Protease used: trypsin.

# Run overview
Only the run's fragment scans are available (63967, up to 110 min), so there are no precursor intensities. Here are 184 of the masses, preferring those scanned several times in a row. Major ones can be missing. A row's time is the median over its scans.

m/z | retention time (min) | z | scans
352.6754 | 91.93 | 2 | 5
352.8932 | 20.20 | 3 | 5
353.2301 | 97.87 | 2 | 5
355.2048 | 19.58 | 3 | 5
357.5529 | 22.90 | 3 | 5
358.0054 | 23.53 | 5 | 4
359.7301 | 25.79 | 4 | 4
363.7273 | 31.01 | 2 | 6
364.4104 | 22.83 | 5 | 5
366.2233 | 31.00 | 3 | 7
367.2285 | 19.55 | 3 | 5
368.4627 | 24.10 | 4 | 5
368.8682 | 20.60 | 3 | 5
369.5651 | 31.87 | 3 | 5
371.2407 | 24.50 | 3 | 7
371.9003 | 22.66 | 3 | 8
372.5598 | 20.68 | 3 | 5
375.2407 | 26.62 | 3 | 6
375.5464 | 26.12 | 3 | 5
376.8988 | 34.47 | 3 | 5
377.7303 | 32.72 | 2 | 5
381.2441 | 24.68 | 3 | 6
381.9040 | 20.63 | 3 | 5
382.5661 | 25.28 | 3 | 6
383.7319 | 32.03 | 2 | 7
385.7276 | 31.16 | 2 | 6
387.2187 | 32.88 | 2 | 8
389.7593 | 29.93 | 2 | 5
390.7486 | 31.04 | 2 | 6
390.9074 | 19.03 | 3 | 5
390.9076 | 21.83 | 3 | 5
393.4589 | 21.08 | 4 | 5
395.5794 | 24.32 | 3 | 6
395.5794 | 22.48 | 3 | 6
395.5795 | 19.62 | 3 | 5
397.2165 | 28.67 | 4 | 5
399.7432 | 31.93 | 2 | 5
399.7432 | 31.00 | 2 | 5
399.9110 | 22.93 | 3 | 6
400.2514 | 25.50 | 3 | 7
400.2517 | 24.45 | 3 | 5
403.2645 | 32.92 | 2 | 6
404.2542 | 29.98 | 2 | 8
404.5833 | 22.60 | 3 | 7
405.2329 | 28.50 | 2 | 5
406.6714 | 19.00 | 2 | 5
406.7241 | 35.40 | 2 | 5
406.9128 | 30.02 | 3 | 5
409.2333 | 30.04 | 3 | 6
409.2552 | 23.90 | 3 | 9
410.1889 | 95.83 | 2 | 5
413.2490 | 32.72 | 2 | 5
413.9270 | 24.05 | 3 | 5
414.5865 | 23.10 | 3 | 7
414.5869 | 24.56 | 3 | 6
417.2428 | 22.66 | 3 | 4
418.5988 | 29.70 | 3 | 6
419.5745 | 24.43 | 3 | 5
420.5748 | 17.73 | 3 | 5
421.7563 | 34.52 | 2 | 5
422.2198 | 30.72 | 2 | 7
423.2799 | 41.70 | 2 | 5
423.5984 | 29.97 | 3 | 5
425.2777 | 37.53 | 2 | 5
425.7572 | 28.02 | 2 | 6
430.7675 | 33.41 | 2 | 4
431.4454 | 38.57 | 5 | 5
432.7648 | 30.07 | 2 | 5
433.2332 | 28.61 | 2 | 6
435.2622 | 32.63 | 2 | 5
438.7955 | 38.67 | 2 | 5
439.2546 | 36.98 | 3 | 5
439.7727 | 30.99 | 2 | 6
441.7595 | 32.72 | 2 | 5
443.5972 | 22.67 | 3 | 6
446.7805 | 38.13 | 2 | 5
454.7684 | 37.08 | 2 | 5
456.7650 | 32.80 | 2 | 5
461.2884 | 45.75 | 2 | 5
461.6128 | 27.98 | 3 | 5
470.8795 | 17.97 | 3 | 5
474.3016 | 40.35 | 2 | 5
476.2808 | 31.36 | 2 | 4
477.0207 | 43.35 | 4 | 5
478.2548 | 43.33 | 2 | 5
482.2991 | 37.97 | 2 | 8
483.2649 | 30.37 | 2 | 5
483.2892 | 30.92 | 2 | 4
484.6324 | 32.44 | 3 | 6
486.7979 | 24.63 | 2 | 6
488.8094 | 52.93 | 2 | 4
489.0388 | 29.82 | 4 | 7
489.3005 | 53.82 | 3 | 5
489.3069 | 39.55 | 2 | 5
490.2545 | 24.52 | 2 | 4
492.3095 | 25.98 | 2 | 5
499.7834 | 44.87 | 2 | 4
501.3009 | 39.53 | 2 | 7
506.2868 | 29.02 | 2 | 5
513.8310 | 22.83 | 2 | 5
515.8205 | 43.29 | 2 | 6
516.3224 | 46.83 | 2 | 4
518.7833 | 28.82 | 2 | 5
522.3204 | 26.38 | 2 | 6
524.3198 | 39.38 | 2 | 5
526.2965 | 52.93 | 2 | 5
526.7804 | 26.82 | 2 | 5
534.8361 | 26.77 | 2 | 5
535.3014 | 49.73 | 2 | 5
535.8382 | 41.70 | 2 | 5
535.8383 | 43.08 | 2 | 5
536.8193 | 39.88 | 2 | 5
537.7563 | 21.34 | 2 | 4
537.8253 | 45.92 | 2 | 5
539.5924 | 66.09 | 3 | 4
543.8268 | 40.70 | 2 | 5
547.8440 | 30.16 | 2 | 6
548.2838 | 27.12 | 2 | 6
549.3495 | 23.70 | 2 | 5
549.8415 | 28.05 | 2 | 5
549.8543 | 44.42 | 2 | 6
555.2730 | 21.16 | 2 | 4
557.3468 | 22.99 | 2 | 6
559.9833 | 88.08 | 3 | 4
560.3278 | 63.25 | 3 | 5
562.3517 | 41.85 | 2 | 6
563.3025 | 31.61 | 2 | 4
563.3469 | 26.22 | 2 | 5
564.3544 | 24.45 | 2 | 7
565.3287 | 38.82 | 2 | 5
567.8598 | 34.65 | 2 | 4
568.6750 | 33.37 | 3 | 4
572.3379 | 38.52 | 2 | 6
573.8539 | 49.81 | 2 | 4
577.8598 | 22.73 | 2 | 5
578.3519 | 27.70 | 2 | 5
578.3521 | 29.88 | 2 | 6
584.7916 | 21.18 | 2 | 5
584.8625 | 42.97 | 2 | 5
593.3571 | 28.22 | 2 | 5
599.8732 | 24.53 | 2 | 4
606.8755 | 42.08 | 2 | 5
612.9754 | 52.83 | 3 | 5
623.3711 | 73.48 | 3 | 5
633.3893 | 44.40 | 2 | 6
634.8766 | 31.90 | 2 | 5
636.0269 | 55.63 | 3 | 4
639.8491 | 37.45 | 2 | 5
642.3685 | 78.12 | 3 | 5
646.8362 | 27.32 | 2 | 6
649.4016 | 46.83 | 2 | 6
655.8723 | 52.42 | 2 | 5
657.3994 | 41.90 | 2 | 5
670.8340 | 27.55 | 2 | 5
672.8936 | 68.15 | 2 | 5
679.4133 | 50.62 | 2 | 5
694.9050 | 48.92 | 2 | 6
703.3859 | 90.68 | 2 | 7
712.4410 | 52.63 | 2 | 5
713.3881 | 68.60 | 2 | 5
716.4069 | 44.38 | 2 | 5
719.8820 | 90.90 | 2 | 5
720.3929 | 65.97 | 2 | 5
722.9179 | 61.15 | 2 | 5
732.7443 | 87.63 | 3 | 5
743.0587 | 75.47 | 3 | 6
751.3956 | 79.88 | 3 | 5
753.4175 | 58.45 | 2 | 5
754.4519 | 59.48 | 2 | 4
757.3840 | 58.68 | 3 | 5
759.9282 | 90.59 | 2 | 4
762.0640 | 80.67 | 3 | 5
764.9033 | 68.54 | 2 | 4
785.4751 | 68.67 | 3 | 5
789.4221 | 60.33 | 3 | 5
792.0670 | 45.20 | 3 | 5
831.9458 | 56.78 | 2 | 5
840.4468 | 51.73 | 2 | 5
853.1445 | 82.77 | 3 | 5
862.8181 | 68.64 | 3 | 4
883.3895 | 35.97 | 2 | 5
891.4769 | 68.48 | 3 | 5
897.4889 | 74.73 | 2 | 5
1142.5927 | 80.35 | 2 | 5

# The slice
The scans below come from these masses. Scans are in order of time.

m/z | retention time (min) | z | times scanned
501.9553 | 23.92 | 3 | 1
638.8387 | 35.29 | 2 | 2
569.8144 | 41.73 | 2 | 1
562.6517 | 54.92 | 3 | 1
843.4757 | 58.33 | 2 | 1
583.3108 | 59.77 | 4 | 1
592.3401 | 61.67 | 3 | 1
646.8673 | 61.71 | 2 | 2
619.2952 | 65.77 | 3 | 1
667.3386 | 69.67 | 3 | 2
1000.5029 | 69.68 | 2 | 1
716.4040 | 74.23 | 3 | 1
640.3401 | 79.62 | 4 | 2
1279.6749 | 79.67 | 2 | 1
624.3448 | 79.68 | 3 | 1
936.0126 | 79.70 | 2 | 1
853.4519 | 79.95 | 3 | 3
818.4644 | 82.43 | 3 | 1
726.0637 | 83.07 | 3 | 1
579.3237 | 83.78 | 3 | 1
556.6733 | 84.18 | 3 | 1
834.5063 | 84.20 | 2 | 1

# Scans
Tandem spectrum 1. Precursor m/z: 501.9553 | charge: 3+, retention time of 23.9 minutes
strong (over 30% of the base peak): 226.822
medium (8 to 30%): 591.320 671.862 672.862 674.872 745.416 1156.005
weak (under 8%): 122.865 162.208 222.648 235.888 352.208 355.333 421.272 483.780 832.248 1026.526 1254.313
Candidate: no peptide assigned

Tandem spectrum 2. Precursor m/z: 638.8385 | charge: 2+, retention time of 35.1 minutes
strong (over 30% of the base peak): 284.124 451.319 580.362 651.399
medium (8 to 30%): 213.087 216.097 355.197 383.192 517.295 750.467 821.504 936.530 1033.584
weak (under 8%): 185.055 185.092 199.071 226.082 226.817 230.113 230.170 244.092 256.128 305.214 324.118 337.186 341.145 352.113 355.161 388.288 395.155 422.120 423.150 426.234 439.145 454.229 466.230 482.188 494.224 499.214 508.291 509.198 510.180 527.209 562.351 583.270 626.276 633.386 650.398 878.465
Candidate: NEPDAVAEK[TMTpro] (0.99)
Peak identities: 185.092 [PD-28 internal], 213.087 [PD internal], 216.097 [a2], 226.082 [b2-18], 244.092 [b2], 284.124 [PDA internal], 305.214 [whole tag], 324.118 [b3-17], 341.145 [b3], 383.192 [PDAV internal], 439.145 [b4-17], 451.319 [y1], 454.229 [PDAVA internal], 499.214 [a5], 508.291 [y7-18^2], 509.198 [b5-18], 510.180 [b5-17], 517.295 [y7^2], 527.209 [b5], 562.351 [y2-18], 580.362 [y2], 583.270 [PDAVAE internal], 626.276 [b6], 633.386 [y3-18], 651.399 [y3], 750.467 [y4], 821.504 [y5], 936.530 [y6], 1033.584 [y7]

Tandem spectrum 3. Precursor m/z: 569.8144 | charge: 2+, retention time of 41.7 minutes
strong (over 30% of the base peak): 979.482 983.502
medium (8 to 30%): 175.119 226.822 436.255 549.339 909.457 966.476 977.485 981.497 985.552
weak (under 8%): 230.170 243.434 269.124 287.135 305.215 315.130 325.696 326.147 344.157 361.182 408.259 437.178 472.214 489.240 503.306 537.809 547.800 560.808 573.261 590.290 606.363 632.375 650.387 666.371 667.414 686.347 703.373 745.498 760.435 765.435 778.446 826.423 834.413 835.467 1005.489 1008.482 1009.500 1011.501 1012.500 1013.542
Candidate: [TMTpro]-MLTQGER (0.99)
Peak identities: 175.119 [y1], 287.135 [y2-17], 305.215 [whole tag], 315.130 [QGE internal], 344.157 [y3-17], 361.182 [y3], 408.259 [a1], 436.255 [b1], 472.214 [y4-17], 489.240 [y4], 549.339 [b2], 560.808 [p-18^2], 573.261 [y5-17], 590.290 [y5], 632.375 [b3-18], 650.387 [b3], 686.347 [y6-17], 703.373 [y6], 760.435 [b4-18], 778.446 [b4], 835.467 [b5]

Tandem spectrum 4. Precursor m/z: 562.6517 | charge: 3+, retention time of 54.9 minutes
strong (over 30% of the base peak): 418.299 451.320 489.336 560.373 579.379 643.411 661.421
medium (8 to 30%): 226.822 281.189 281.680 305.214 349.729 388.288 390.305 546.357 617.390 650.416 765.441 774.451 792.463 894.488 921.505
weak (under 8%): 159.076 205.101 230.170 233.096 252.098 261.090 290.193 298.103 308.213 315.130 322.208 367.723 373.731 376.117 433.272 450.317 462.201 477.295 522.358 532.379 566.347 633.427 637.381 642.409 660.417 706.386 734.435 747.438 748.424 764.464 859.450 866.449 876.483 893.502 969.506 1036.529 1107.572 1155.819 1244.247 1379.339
Candidate: [TMTpro]-IAATMEN[Deamidated]AQK[TMTpro] (0.99)
Peak identities: 205.101 [TM-28 internal], 233.096 [TM internal], 261.090 [ME internal], 281.680 [y2-17^2], 290.193 [y2^2], 305.214 [whole tag], 315.130 [N[Deamidated]AQ internal], 376.117 [MEN[Deamidated] internal], 390.305 [a1], 418.299 [b1], 451.320 [y1], 489.336 [b2], 532.379 [a3], 560.373 [b3], 579.379 [y2], 633.427 [a4], 643.411 [b4-18], 650.416 [y3], 661.421 [b4], 747.438 [y4-18], 748.424 [y4-17], 764.464 [a5], 765.441 [y4], 774.451 [b5-18], 792.463 [b5], 876.483 [y5-18], 894.488 [y5], 921.505 [b6], 1036.529 [b7], 1107.572 [b8]

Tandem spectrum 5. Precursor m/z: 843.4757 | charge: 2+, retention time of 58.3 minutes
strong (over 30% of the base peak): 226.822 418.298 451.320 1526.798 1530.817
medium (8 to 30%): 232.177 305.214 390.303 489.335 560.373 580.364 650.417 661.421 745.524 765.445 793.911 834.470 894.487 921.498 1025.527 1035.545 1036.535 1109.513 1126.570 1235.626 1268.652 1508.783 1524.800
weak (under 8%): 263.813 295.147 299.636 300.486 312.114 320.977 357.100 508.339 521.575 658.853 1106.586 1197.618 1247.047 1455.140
Same neutral mass as scan 4, in a different charge state, but 3 min later. A modification may sit on another residue here, which would move the fragments between the two sites. Shared peaks include scan 4's b1, b2, b3, b4, b6, y1, y4 and y5.
Candidate: [TMTpro]-IAATMENAQ[Deamidated]K[TMTpro] (0.95); alternatively [TMTpro]-IAATMEN[Deamidated]AQK[TMTpro] (0.05)
Too few site-determining ions to place the modification firmly.
Peak identities under the best match: 305.214 [whole tag], 390.303 [a1], 418.298 [b1], 451.320 [y1], 489.335 [b2], 560.373 [b3], 580.364 [y2], 661.421 [b4], 765.445 [y4], 834.470 [p-18^2], 894.487 [y5], 921.498 [b6], 1025.527 [y6], 1035.545 [b7], 1106.586 [b8], 1126.570 [y7], 1197.618 [y8], 1235.626 [b9], 1268.652 [y9]

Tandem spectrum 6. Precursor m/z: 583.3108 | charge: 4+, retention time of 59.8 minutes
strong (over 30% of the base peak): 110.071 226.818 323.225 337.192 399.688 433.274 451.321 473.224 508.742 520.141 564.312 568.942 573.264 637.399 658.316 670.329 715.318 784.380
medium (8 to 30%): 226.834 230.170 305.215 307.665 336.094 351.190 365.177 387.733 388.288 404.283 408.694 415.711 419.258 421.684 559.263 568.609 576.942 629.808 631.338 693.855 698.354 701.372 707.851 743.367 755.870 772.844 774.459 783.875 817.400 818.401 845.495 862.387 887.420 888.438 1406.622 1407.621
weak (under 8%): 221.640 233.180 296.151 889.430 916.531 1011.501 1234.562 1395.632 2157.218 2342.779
Candidate: [TMTpro]-QMHEDAELGVAAHWK[TMTpro] (0.99)
Peak identities: 110.071 [imm H], 305.215 [whole tag], 351.190 [b3^2], 387.733 [y3^2], 415.711 [b4^2], 433.274 [b1], 451.321 [y1], 473.224 [b5^2], 508.742 [b6^2], 564.312 [b2], 573.264 [b7^2], 629.808 [b8^2], 637.399 [y2], 658.316 [b9^2], 701.372 [b3], 707.851 [b10^2], 743.367 [b11^2], 774.459 [y3], 845.495 [y4], 916.531 [y5]

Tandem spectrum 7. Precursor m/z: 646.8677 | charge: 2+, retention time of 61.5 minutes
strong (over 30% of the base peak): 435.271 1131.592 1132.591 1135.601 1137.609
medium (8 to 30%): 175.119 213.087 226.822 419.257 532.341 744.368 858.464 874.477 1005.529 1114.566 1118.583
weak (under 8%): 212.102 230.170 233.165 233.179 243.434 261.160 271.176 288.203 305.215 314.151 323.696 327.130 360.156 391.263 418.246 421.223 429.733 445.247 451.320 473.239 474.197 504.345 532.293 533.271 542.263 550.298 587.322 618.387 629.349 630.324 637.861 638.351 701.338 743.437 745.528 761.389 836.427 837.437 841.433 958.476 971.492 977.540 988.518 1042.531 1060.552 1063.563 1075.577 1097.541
Candidate: [TMTpro]-NINPDFIR (0.99)
Peak identities: 175.119 [y1], 271.176 [y2-17], 288.203 [y2], 305.215 [whole tag], 327.130 [NPD internal], 360.156 [PDF internal], 391.263 [a1], 418.246 [y3-17], 419.257 [b1], 435.271 [y3], 473.239 [PDFI internal], 474.197 [NPDF internal], 504.345 [a2], 532.293 [y4-18], 532.341 [b2], 533.271 [y4-17], 550.298 [y4], 618.387 [a3], 630.324 [y5-17], 637.861 [p-18^2], 638.351 [p-17^2], 743.437 [b4], 744.368 [y6-17], 761.389 [y6], 841.433 [b5-17], 858.464 [b5], 874.477 [y7], 977.540 [a6], 1005.529 [b6]

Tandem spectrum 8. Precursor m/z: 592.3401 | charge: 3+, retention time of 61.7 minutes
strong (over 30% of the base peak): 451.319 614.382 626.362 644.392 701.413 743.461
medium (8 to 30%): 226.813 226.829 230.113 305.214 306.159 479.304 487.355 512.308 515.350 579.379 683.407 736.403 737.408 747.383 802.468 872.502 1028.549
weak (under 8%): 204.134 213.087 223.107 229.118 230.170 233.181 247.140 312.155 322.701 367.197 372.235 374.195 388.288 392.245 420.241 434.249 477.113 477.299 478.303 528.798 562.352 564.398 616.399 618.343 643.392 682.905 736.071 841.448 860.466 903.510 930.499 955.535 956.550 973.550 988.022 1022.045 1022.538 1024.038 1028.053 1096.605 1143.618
Candidate: [TMTpro]-PIEVETTSYK[TMTpro] (0.99)
Peak identities: 229.118 [EV internal], 305.214 [whole tag], 451.319 [y1], 487.355 [a2], 515.350 [b2], 614.382 [y2], 616.399 [a3], 644.392 [b3], 683.407 [y3-18], 701.413 [y3], 743.461 [b4], 802.468 [y4], 872.502 [b5], 903.510 [y5], 955.535 [b6-18], 973.550 [b6], 1143.618 [b8-18]

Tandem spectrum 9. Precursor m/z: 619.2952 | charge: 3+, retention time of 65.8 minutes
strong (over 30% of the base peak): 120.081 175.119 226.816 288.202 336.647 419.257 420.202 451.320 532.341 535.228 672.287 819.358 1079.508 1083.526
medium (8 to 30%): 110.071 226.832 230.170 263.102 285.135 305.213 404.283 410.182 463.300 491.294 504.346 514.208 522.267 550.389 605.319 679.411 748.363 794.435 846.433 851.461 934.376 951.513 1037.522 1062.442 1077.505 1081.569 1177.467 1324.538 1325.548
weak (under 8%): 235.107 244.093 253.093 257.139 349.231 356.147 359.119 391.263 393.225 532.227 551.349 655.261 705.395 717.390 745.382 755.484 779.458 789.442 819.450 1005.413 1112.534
Candidate: [TMTpro]-NIFDGADFHDMNR (0.65); alternatively [TMTpro]-NLFDGADFHDMNR (0.35)
Mass alone cannot separate the I and L versions.
Peak identities under the best match: 110.071 [imm H], 120.081 [imm F], 175.119 [y1], 235.107 [FD-28 internal], 244.093 [DGA internal], 253.093 [HD internal], 257.139 [FH-28 internal], 263.102 [FD internal], 285.135 [FH internal], 305.213 [whole tag], 336.647 [y5^2], 359.119 [DGAD internal], 391.263 [a1], 410.182 [y6^2], 419.257 [b1], 420.202 [y3], 504.346 [a2], 532.341 [b2], 535.228 [y4], 655.261 [y5-17], 672.287 [y5], 679.411 [b3], 794.435 [b4], 819.358 [y6], 851.461 [b5], 934.376 [y7], 1005.413 [y8], 1037.522 [b7], 1062.442 [y9], 1177.467 [y10], 1324.538 [y11], 1325.548 [y11 iso1]

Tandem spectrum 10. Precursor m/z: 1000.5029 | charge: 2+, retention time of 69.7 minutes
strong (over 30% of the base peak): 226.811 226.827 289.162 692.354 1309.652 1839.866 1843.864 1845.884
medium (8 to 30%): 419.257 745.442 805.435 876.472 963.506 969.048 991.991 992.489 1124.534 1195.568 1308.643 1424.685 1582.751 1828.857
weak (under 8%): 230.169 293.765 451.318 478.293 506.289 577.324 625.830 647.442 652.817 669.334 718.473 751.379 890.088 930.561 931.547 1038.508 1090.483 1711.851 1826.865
Candidate: [TMTpro]-NSADLASATNSLFDNR (0.99)
Peak identities: 289.162 [y2], 419.257 [b1], 478.293 [a2], 506.289 [b2], 577.324 [b3], 692.354 [b4], 751.379 [y6], 805.435 [b5], 876.472 [b6], 963.506 [b7], 991.991 [p-17^2], 992.489 [p-17^2 iso1], 1124.534 [y10], 1195.568 [y11], 1308.643 [y12], 1309.652 [y12 iso1], 1711.851 [b14]

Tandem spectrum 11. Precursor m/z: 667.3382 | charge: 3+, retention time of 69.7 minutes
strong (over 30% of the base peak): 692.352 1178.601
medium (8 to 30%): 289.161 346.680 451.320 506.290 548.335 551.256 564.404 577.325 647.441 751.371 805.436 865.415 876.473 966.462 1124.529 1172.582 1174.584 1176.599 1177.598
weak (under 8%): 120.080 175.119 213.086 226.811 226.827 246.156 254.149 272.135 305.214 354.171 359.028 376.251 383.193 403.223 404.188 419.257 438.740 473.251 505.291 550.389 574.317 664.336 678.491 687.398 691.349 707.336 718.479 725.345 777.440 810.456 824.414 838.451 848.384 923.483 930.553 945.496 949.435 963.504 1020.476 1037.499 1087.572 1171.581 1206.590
Same neutral mass as scan 10, at another charge and at about the same time. Shared peaks include that scan's b3, b4, b5, b6, b7, y2, y6 and y10.
Candidate: [TMTpro]-NSADLASATNSLFDNR (0.99)
Peak identities: 120.080 [imm F], 175.119 [y1], 272.135 [y2-17], 289.161 [y2], 305.214 [whole tag], 404.188 [y3], 419.257 [b1], 506.290 [b2], 551.256 [y4], 577.325 [b3], 664.336 [y5], 692.352 [b4], 751.371 [y6], 777.440 [a5], 805.436 [b5], 848.384 [y7-17], 865.415 [y7], 876.473 [b6], 945.496 [b7-18], 949.435 [y8-17], 963.504 [b7], 966.462 [y8], 1020.476 [y9-17], 1037.499 [y9], 1124.529 [y10]

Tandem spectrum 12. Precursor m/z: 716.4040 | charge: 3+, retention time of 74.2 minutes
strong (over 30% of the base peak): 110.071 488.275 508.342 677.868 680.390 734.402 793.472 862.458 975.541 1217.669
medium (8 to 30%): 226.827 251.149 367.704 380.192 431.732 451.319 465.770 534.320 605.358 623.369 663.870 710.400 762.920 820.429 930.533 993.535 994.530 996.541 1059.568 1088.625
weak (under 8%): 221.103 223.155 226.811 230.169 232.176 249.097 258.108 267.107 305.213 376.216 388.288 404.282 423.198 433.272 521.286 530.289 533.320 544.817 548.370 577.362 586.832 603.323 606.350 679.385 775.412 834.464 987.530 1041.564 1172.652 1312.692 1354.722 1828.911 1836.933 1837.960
Candidate: [TMTpro]-GATAEQLLEHLGN[Deamidated]GK[TMTpro] (0.99)
Peak identities: 110.071 [imm H], 223.155 [HL-28 internal], 249.097 [EH-18 internal], 251.149 [HL internal], 258.108 [EQ internal], 267.107 [EH internal], 305.213 [whole tag], 380.192 [LEH internal], 423.198 [HLGN[Deamidated] internal], 433.272 [b2], 451.319 [y1], 465.770 [y6^2], 508.342 [y2], 521.286 [y7-18^2], 530.289 [y7^2], 534.320 [b3], 577.362 [a4], 586.832 [y8^2], 605.358 [b4], 623.369 [y3], 677.868 [b10^2], 680.390 [y4], 710.400 [p-18^3], 734.402 [b5], 762.920 [b12^2], 793.472 [y5], 820.429 [b13^2], 834.464 [a6], 862.458 [b6], 930.533 [y6], 975.541 [b7], 1041.564 [y7-18], 1059.568 [y7], 1088.625 [b8], 1172.652 [y8], 1217.669 [b9], 1354.722 [b10]

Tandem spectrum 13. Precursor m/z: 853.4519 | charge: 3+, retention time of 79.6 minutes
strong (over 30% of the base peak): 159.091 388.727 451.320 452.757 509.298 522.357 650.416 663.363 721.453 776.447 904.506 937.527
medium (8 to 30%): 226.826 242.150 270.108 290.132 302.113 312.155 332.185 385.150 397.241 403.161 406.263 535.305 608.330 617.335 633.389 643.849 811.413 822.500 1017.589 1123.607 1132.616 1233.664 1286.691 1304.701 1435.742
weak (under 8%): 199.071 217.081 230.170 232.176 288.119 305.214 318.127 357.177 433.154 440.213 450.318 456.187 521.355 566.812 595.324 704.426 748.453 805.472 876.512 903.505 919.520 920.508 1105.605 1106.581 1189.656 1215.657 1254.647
Candidate: [TMTpro]-TEQLQLDTAMWDTAQAK[TMTpro] (0.99)
Peak identities: 159.091 [imm W], 199.071 [DT-18 internal], 217.081 [DT internal], 242.150 [QL internal], 270.108 [DTA-18 internal], 288.119 [DTA internal], 290.132 [MW-28 internal], 302.113 [WD internal], 305.214 [whole tag], 318.127 [MW internal], 357.177 [QLD internal], 385.150 [WDT-18 internal], 403.161 [WDT internal], 406.263 [b1], 433.154 [MWD internal], 451.320 [y1], 522.357 [y2], 535.305 [b2], 633.389 [y3-17], 650.416 [y3], 663.363 [b3], 704.426 [y4-17], 721.453 [y4], 748.453 [a4], 776.447 [b4], 805.472 [y5-17], 822.500 [y5], 876.512 [a5], 904.506 [b5], 919.520 [y6-18], 920.508 [y6-17], 937.527 [y6], 1017.589 [b6], 1105.605 [y7-18], 1106.581 [y7-17], 1123.607 [y7], 1132.616 [b7], 1215.657 [b8-18], 1233.664 [b8], 1254.647 [y8], 1286.691 [b9-18], 1304.701 [b9], 1435.742 [b10]

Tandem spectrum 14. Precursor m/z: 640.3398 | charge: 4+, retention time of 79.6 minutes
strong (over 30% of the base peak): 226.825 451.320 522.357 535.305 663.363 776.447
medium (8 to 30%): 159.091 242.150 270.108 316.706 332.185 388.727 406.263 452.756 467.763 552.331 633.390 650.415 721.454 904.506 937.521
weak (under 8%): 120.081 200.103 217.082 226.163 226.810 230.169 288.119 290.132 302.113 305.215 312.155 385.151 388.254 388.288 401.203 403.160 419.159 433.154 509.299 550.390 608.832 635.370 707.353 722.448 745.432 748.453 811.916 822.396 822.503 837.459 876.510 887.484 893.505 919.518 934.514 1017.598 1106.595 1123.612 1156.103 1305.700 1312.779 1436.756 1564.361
The same neutral mass as scan 13, at another charge and at about the same time. Shared peaks include scan 13's b6, y1, y2, y3, y4, y5, y6 and y7.
Candidate: [TMTpro]-TEQLQLDTAMWDTAQAK[TMTpro] (0.99)
Peak identities: 159.091 [imm W], 200.103 [AQ internal], 217.082 [DT internal], 226.163 [y1^2], 242.150 [QL internal], 270.108 [DTA-18 internal], 288.119 [DTA internal], 302.113 [WD internal], 305.215 [whole tag], 385.151 [WDT-18 internal], 401.203 [LDTA internal], 403.160 [WDT internal], 406.263 [b1], 419.159 [DTAM internal], 433.154 [MWD internal], 451.320 [y1], 522.357 [y2], 535.305 [b2], 633.390 [y3-17], 635.370 [a3], 650.415 [y3], 663.363 [b3], 721.454 [y4], 748.453 [a4], 776.447 [b4], 822.503 [y5], 876.510 [a5], 887.484 [b5-17], 904.506 [b5], 919.518 [y6-18], 937.521 [y6], 1017.598 [b6], 1123.612 [y7]

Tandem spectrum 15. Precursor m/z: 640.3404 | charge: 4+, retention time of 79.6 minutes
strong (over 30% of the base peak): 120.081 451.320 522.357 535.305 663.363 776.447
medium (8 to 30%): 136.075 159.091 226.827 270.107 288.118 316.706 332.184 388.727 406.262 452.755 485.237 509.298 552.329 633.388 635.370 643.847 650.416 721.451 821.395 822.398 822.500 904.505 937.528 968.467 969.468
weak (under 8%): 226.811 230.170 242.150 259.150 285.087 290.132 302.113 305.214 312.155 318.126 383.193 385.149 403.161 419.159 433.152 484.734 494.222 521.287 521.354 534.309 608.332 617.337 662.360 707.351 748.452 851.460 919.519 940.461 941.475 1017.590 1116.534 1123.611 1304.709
The same neutral mass as scan 13, at another charge and at about the same time. The peaks in common include that scan's b9, y1, y2, y3, y4, y5, y6 and y7.
Candidate: [TMTpro]-TEQLQLDTAMWDTAQAK[TMTpro] (0.99)
Peak identities: 159.091 [imm W], 242.150 [QL internal], 270.107 [DTA-18 internal], 288.118 [DTA internal], 290.132 [MW-28 internal], 302.113 [WD internal], 305.214 [whole tag], 318.126 [MW internal], 385.149 [WDT-18 internal], 403.161 [WDT internal], 406.262 [b1], 419.159 [DTAM internal], 433.152 [MWD internal], 451.320 [y1], 522.357 [y2], 535.305 [b2], 633.388 [y3-17], 635.370 [a3], 650.416 [y3], 663.363 [b3], 721.451 [y4], 748.452 [a4], 776.447 [b4], 822.500 [y5], 904.505 [b5], 919.519 [y6-18], 937.528 [y6], 1017.590 [b6], 1123.611 [y7], 1304.709 [b9]

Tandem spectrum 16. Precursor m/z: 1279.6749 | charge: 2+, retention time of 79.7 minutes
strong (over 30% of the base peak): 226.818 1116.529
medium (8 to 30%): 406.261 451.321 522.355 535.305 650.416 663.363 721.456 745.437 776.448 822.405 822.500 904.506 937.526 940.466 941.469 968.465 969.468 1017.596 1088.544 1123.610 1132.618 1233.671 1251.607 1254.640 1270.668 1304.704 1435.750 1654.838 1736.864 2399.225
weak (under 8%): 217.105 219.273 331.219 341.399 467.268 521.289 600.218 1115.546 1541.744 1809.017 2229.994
The same neutral mass as scan 13, in a different charge state and at about the same time. The peaks in common include that scan's y1, y2, y3, y4, y5, y6, y7 and y8.
Candidate: [TMTpro]-TEQLQLDTAMWDTAQAK[TMTpro] (0.99)
Peak identities: 406.261 [b1], 451.321 [y1], 522.355 [y2], 535.305 [b2], 650.416 [y3], 663.363 [b3], 721.456 [y4], 776.448 [b4], 822.500 [y5], 904.506 [b5], 937.526 [y6], 1017.596 [b6], 1123.610 [y7], 1132.618 [b7], 1233.671 [b8], 1254.640 [y8], 1270.668 [p-18^2], 1304.704 [b9], 1435.750 [b10], 1541.744 [y11], 1654.838 [y12], 1736.864 [b12]

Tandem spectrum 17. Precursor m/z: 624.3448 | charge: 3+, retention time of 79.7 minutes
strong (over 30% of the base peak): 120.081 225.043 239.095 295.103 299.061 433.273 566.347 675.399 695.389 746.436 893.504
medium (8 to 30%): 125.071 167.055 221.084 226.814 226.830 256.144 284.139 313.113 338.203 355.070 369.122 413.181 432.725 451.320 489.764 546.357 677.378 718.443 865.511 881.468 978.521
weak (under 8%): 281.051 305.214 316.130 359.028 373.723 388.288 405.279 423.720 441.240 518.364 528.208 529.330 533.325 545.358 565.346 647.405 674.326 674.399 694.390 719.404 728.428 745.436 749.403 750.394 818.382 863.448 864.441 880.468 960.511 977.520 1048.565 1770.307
Candidate: [TMTpro]-QIEAFPWEDK[TMTpro] (0.99)
Peak identities: 120.081 [imm F], 256.144 [PW-28 internal], 284.139 [PW internal], 305.214 [whole tag], 316.130 [WE internal], 405.279 [a1], 413.181 [PWE internal], 432.725 [y4-17^2], 433.273 [b1], 441.240 [y4^2], 451.320 [y1], 489.764 [y5^2], 518.364 [a2], 528.208 [PWED internal], 529.330 [b2-17], 546.357 [b2], 566.347 [y2], 647.405 [a3], 675.399 [b3], 677.378 [y3-18], 695.389 [y3], 718.443 [a4], 728.428 [b4-18], 746.436 [b4], 864.441 [y4-17], 865.511 [a5], 881.468 [y4], 893.504 [b5], 960.511 [y5-18], 978.521 [y5]

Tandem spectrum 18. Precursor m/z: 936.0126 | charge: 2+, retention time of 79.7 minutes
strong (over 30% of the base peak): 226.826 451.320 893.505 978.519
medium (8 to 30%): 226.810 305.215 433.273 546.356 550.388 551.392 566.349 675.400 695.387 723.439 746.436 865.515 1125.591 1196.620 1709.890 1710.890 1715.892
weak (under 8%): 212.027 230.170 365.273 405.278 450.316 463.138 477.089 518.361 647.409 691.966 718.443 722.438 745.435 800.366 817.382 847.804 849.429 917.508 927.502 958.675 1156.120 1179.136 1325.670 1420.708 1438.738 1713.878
The same neutral mass as scan 17, at another charge and at about the same time. Shared peaks include that scan's b2, b3, b4, b5, y1, y2, y3 and y5.
Candidate: [TMTpro]-QIEAFPWEDK[TMTpro] (0.99)
Peak identities: 305.215 [whole tag], 405.278 [a1], 433.273 [b1], 451.320 [y1], 518.361 [a2], 546.356 [b2], 566.349 [y2], 647.409 [a3], 675.400 [b3], 695.387 [y3], 718.443 [a4], 746.436 [b4], 865.515 [a5], 893.505 [b5], 927.502 [p-17^2], 978.519 [y5], 1125.591 [y6], 1196.620 [y7], 1325.670 [y8], 1420.708 [b9]

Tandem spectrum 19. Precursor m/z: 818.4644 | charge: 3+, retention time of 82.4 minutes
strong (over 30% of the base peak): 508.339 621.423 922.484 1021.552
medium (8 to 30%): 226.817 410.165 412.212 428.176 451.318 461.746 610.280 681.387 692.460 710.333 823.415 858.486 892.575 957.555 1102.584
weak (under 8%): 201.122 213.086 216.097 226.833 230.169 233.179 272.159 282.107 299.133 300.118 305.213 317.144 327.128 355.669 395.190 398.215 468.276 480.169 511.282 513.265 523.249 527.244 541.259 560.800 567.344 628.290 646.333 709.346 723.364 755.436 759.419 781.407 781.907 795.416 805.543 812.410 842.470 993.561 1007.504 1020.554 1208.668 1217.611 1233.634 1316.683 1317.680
Candidate: [TMTpro]-EM[Oxidation]EIVVPDSQLSLAIGK[TMTpro] (0.99)
Peak identities: 201.122 [LS internal], 213.086 [PD internal], 216.097 [SQ internal], 272.159 [SLA internal], 282.107 [PDS-18 internal], 300.118 [PDS internal], 305.213 [whole tag], 428.176 [PDSQ internal], 451.318 [y1], 508.339 [y2], 541.259 [PDSQL internal], 621.423 [y3], 628.290 [PDSQLS internal], 646.333 [b3-64], 692.460 [y4], 710.333 [b3], 759.419 [b4-64], 795.416 [a4], 805.543 [y5], 823.415 [b4], 858.486 [b5-64], 892.575 [y6], 922.484 [b5], 957.555 [b6-64], 993.561 [a6], 1021.552 [b6], 1233.634 [b8]

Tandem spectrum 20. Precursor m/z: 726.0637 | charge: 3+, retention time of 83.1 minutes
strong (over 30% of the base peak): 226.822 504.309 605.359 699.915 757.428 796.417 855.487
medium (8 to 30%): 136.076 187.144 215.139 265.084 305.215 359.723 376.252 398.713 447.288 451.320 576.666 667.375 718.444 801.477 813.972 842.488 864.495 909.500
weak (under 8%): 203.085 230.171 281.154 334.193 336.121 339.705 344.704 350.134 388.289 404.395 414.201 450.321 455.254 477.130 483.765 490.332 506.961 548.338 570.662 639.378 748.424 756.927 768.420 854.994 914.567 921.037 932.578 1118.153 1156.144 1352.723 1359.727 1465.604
Candidate: [TMTpro]-AAGYELGK[TMTpro]DITLAMD (0.99)
Peak identities: 136.076 [imm Y], 187.144 [IT-28 internal], 203.085 [AM internal], 215.139 [IT internal], 265.084 [y2], 305.215 [whole tag], 336.121 [y3], 350.134 [GYE internal], 376.252 [b1], 447.288 [b2], 490.332 [GK[TMTpro] internal], 504.309 [b3], 548.338 [K[TMTpro]D internal], 605.359 [GK[TMTpro]D internal], 639.378 [a4], 667.375 [b4], 699.915 [b8^2], 718.444 [LGK[TMTpro]D internal], 748.424 [b9-18^2], 757.428 [b9^2], 768.420 [a5], 796.417 [b5], 813.972 [b10^2], 855.487 [b11-18^2], 864.495 [b11^2], 909.500 [b6], 921.037 [b12^2]

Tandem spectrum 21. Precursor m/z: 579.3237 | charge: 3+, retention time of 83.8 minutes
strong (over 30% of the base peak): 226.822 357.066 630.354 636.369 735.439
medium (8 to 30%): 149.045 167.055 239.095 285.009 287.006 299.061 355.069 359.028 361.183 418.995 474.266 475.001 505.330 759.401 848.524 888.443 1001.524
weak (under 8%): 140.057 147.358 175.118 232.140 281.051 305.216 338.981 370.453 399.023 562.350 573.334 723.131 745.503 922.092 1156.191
Candidate: [TMTpro]-SLMVLEEGVIEGR (0.99)
Peak identities: 175.118 [y1], 232.140 [y2], 305.216 [whole tag], 361.183 [y3], 474.266 [y4], 505.330 [b2], 573.334 [y5], 630.354 [y6], 636.369 [b3], 735.439 [b4], 759.401 [y7], 848.524 [b5], 888.443 [y8], 1001.524 [y9]

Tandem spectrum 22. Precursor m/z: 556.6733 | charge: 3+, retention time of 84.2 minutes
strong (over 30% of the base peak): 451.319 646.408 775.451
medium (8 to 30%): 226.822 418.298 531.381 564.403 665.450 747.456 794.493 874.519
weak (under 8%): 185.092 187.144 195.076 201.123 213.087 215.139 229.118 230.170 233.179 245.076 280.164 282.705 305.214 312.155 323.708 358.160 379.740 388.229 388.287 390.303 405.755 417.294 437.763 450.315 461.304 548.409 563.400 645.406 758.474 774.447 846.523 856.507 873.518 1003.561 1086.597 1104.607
Candidate: [TMTpro]-LLDEVETLK[TMTpro] (0.99)
Peak identities: 187.144 [TL-28 internal], 201.123 [LD-28 internal], 215.139 [TL internal], 229.118 [LD internal], 245.076 [DE internal], 282.705 [y2^2], 305.214 [whole tag], 358.160 [LDE internal], 390.303 [a1], 418.298 [b1], 451.319 [y1], 531.381 [b2], 564.403 [y2], 646.408 [b3], 665.450 [y3], 747.456 [a4], 775.451 [b4], 794.493 [y4], 846.523 [a5], 856.507 [b5-18], 874.519 [b5], 1003.561 [b6], 1086.597 [b7-18], 1104.607 [b7]

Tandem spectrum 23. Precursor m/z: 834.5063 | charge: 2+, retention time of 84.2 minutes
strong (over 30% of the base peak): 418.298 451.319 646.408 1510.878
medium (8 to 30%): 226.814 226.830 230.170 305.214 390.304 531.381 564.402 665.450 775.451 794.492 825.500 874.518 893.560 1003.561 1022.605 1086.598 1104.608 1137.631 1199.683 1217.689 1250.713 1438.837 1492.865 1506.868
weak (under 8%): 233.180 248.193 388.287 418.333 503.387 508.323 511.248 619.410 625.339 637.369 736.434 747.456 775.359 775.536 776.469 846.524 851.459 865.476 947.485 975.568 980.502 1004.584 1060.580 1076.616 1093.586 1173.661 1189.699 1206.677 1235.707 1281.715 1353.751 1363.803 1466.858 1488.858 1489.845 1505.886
Same neutral mass as scan 22, at another charge and at about the same time. The peaks in common include that scan's b4, b5, b6, b7, y1, y2, y3 and y4.
Candidate: [TMTpro]-LLDEVETLK[TMTpro] (0.99)
Peak identities: 305.214 [whole tag], 390.304 [a1], 418.298 [b1], 451.319 [y1], 503.387 [a2], 531.381 [b2], 564.402 [y2], 646.408 [b3], 665.450 [y3], 747.456 [a4], 775.451 [b4], 794.492 [y4], 825.500 [p-18^2], 846.524 [a5], 874.518 [b5], 893.560 [y5], 975.568 [a6], 1003.561 [b6], 1004.584 [y6-18], 1022.605 [y6], 1076.616 [a7], 1086.598 [b7-18], 1104.608 [b7], 1137.631 [y7], 1189.699 [a8], 1199.683 [b8-18], 1217.689 [b8], 1250.713 [y8]

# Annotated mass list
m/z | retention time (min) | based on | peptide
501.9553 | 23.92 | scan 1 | not assigned
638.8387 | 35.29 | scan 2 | NEPDAVAEK[TMTpro]
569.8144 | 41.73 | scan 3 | [TMTpro]-MLTQGER
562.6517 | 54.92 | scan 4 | [TMTpro]-IAATMEN[Deamidated]AQK[TMTpro]
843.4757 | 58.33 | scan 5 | [TMTpro]-IAATMENAQ[Deamidated]K[TMTpro] (site uncertain)
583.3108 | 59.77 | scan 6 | [TMTpro]-QMHEDAELGVAAHWK[TMTpro]
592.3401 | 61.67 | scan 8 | [TMTpro]-PIEVETTSYK[TMTpro]
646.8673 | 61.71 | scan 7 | [TMTpro]-NINPDFIR
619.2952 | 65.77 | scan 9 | [TMTpro]-NIFDGADFHDMNR (I or L uncertain)
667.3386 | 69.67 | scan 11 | [TMTpro]-NSADLASATNSLFDNR
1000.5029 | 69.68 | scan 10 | [TMTpro]-NSADLASATNSLFDNR
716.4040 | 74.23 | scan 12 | [TMTpro]-GATAEQLLEHLGN[Deamidated]GK[TMTpro]
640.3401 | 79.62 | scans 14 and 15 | [TMTpro]-TEQLQLDTAMWDTAQAK[TMTpro]
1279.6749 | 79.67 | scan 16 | [TMTpro]-TEQLQLDTAMWDTAQAK[TMTpro]
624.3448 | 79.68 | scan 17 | [TMTpro]-QIEAFPWEDK[TMTpro]
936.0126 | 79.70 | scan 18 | [TMTpro]-QIEAFPWEDK[TMTpro]
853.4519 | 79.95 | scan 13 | [TMTpro]-TEQLQLDTAMWDTAQAK[TMTpro]
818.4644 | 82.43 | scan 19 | [TMTpro]-EM[Oxidation]EIVVPDSQLSLAIGK[TMTpro]
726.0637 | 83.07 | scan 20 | [TMTpro]-AAGYELGK[TMTpro]DITLAMD
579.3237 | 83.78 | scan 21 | [TMTpro]-SLMVLEEGVIEGR
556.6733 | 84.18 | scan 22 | [TMTpro]-LLDEVETLK[TMTpro]
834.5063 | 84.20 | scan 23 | [TMTpro]-LLDEVETLK[TMTpro]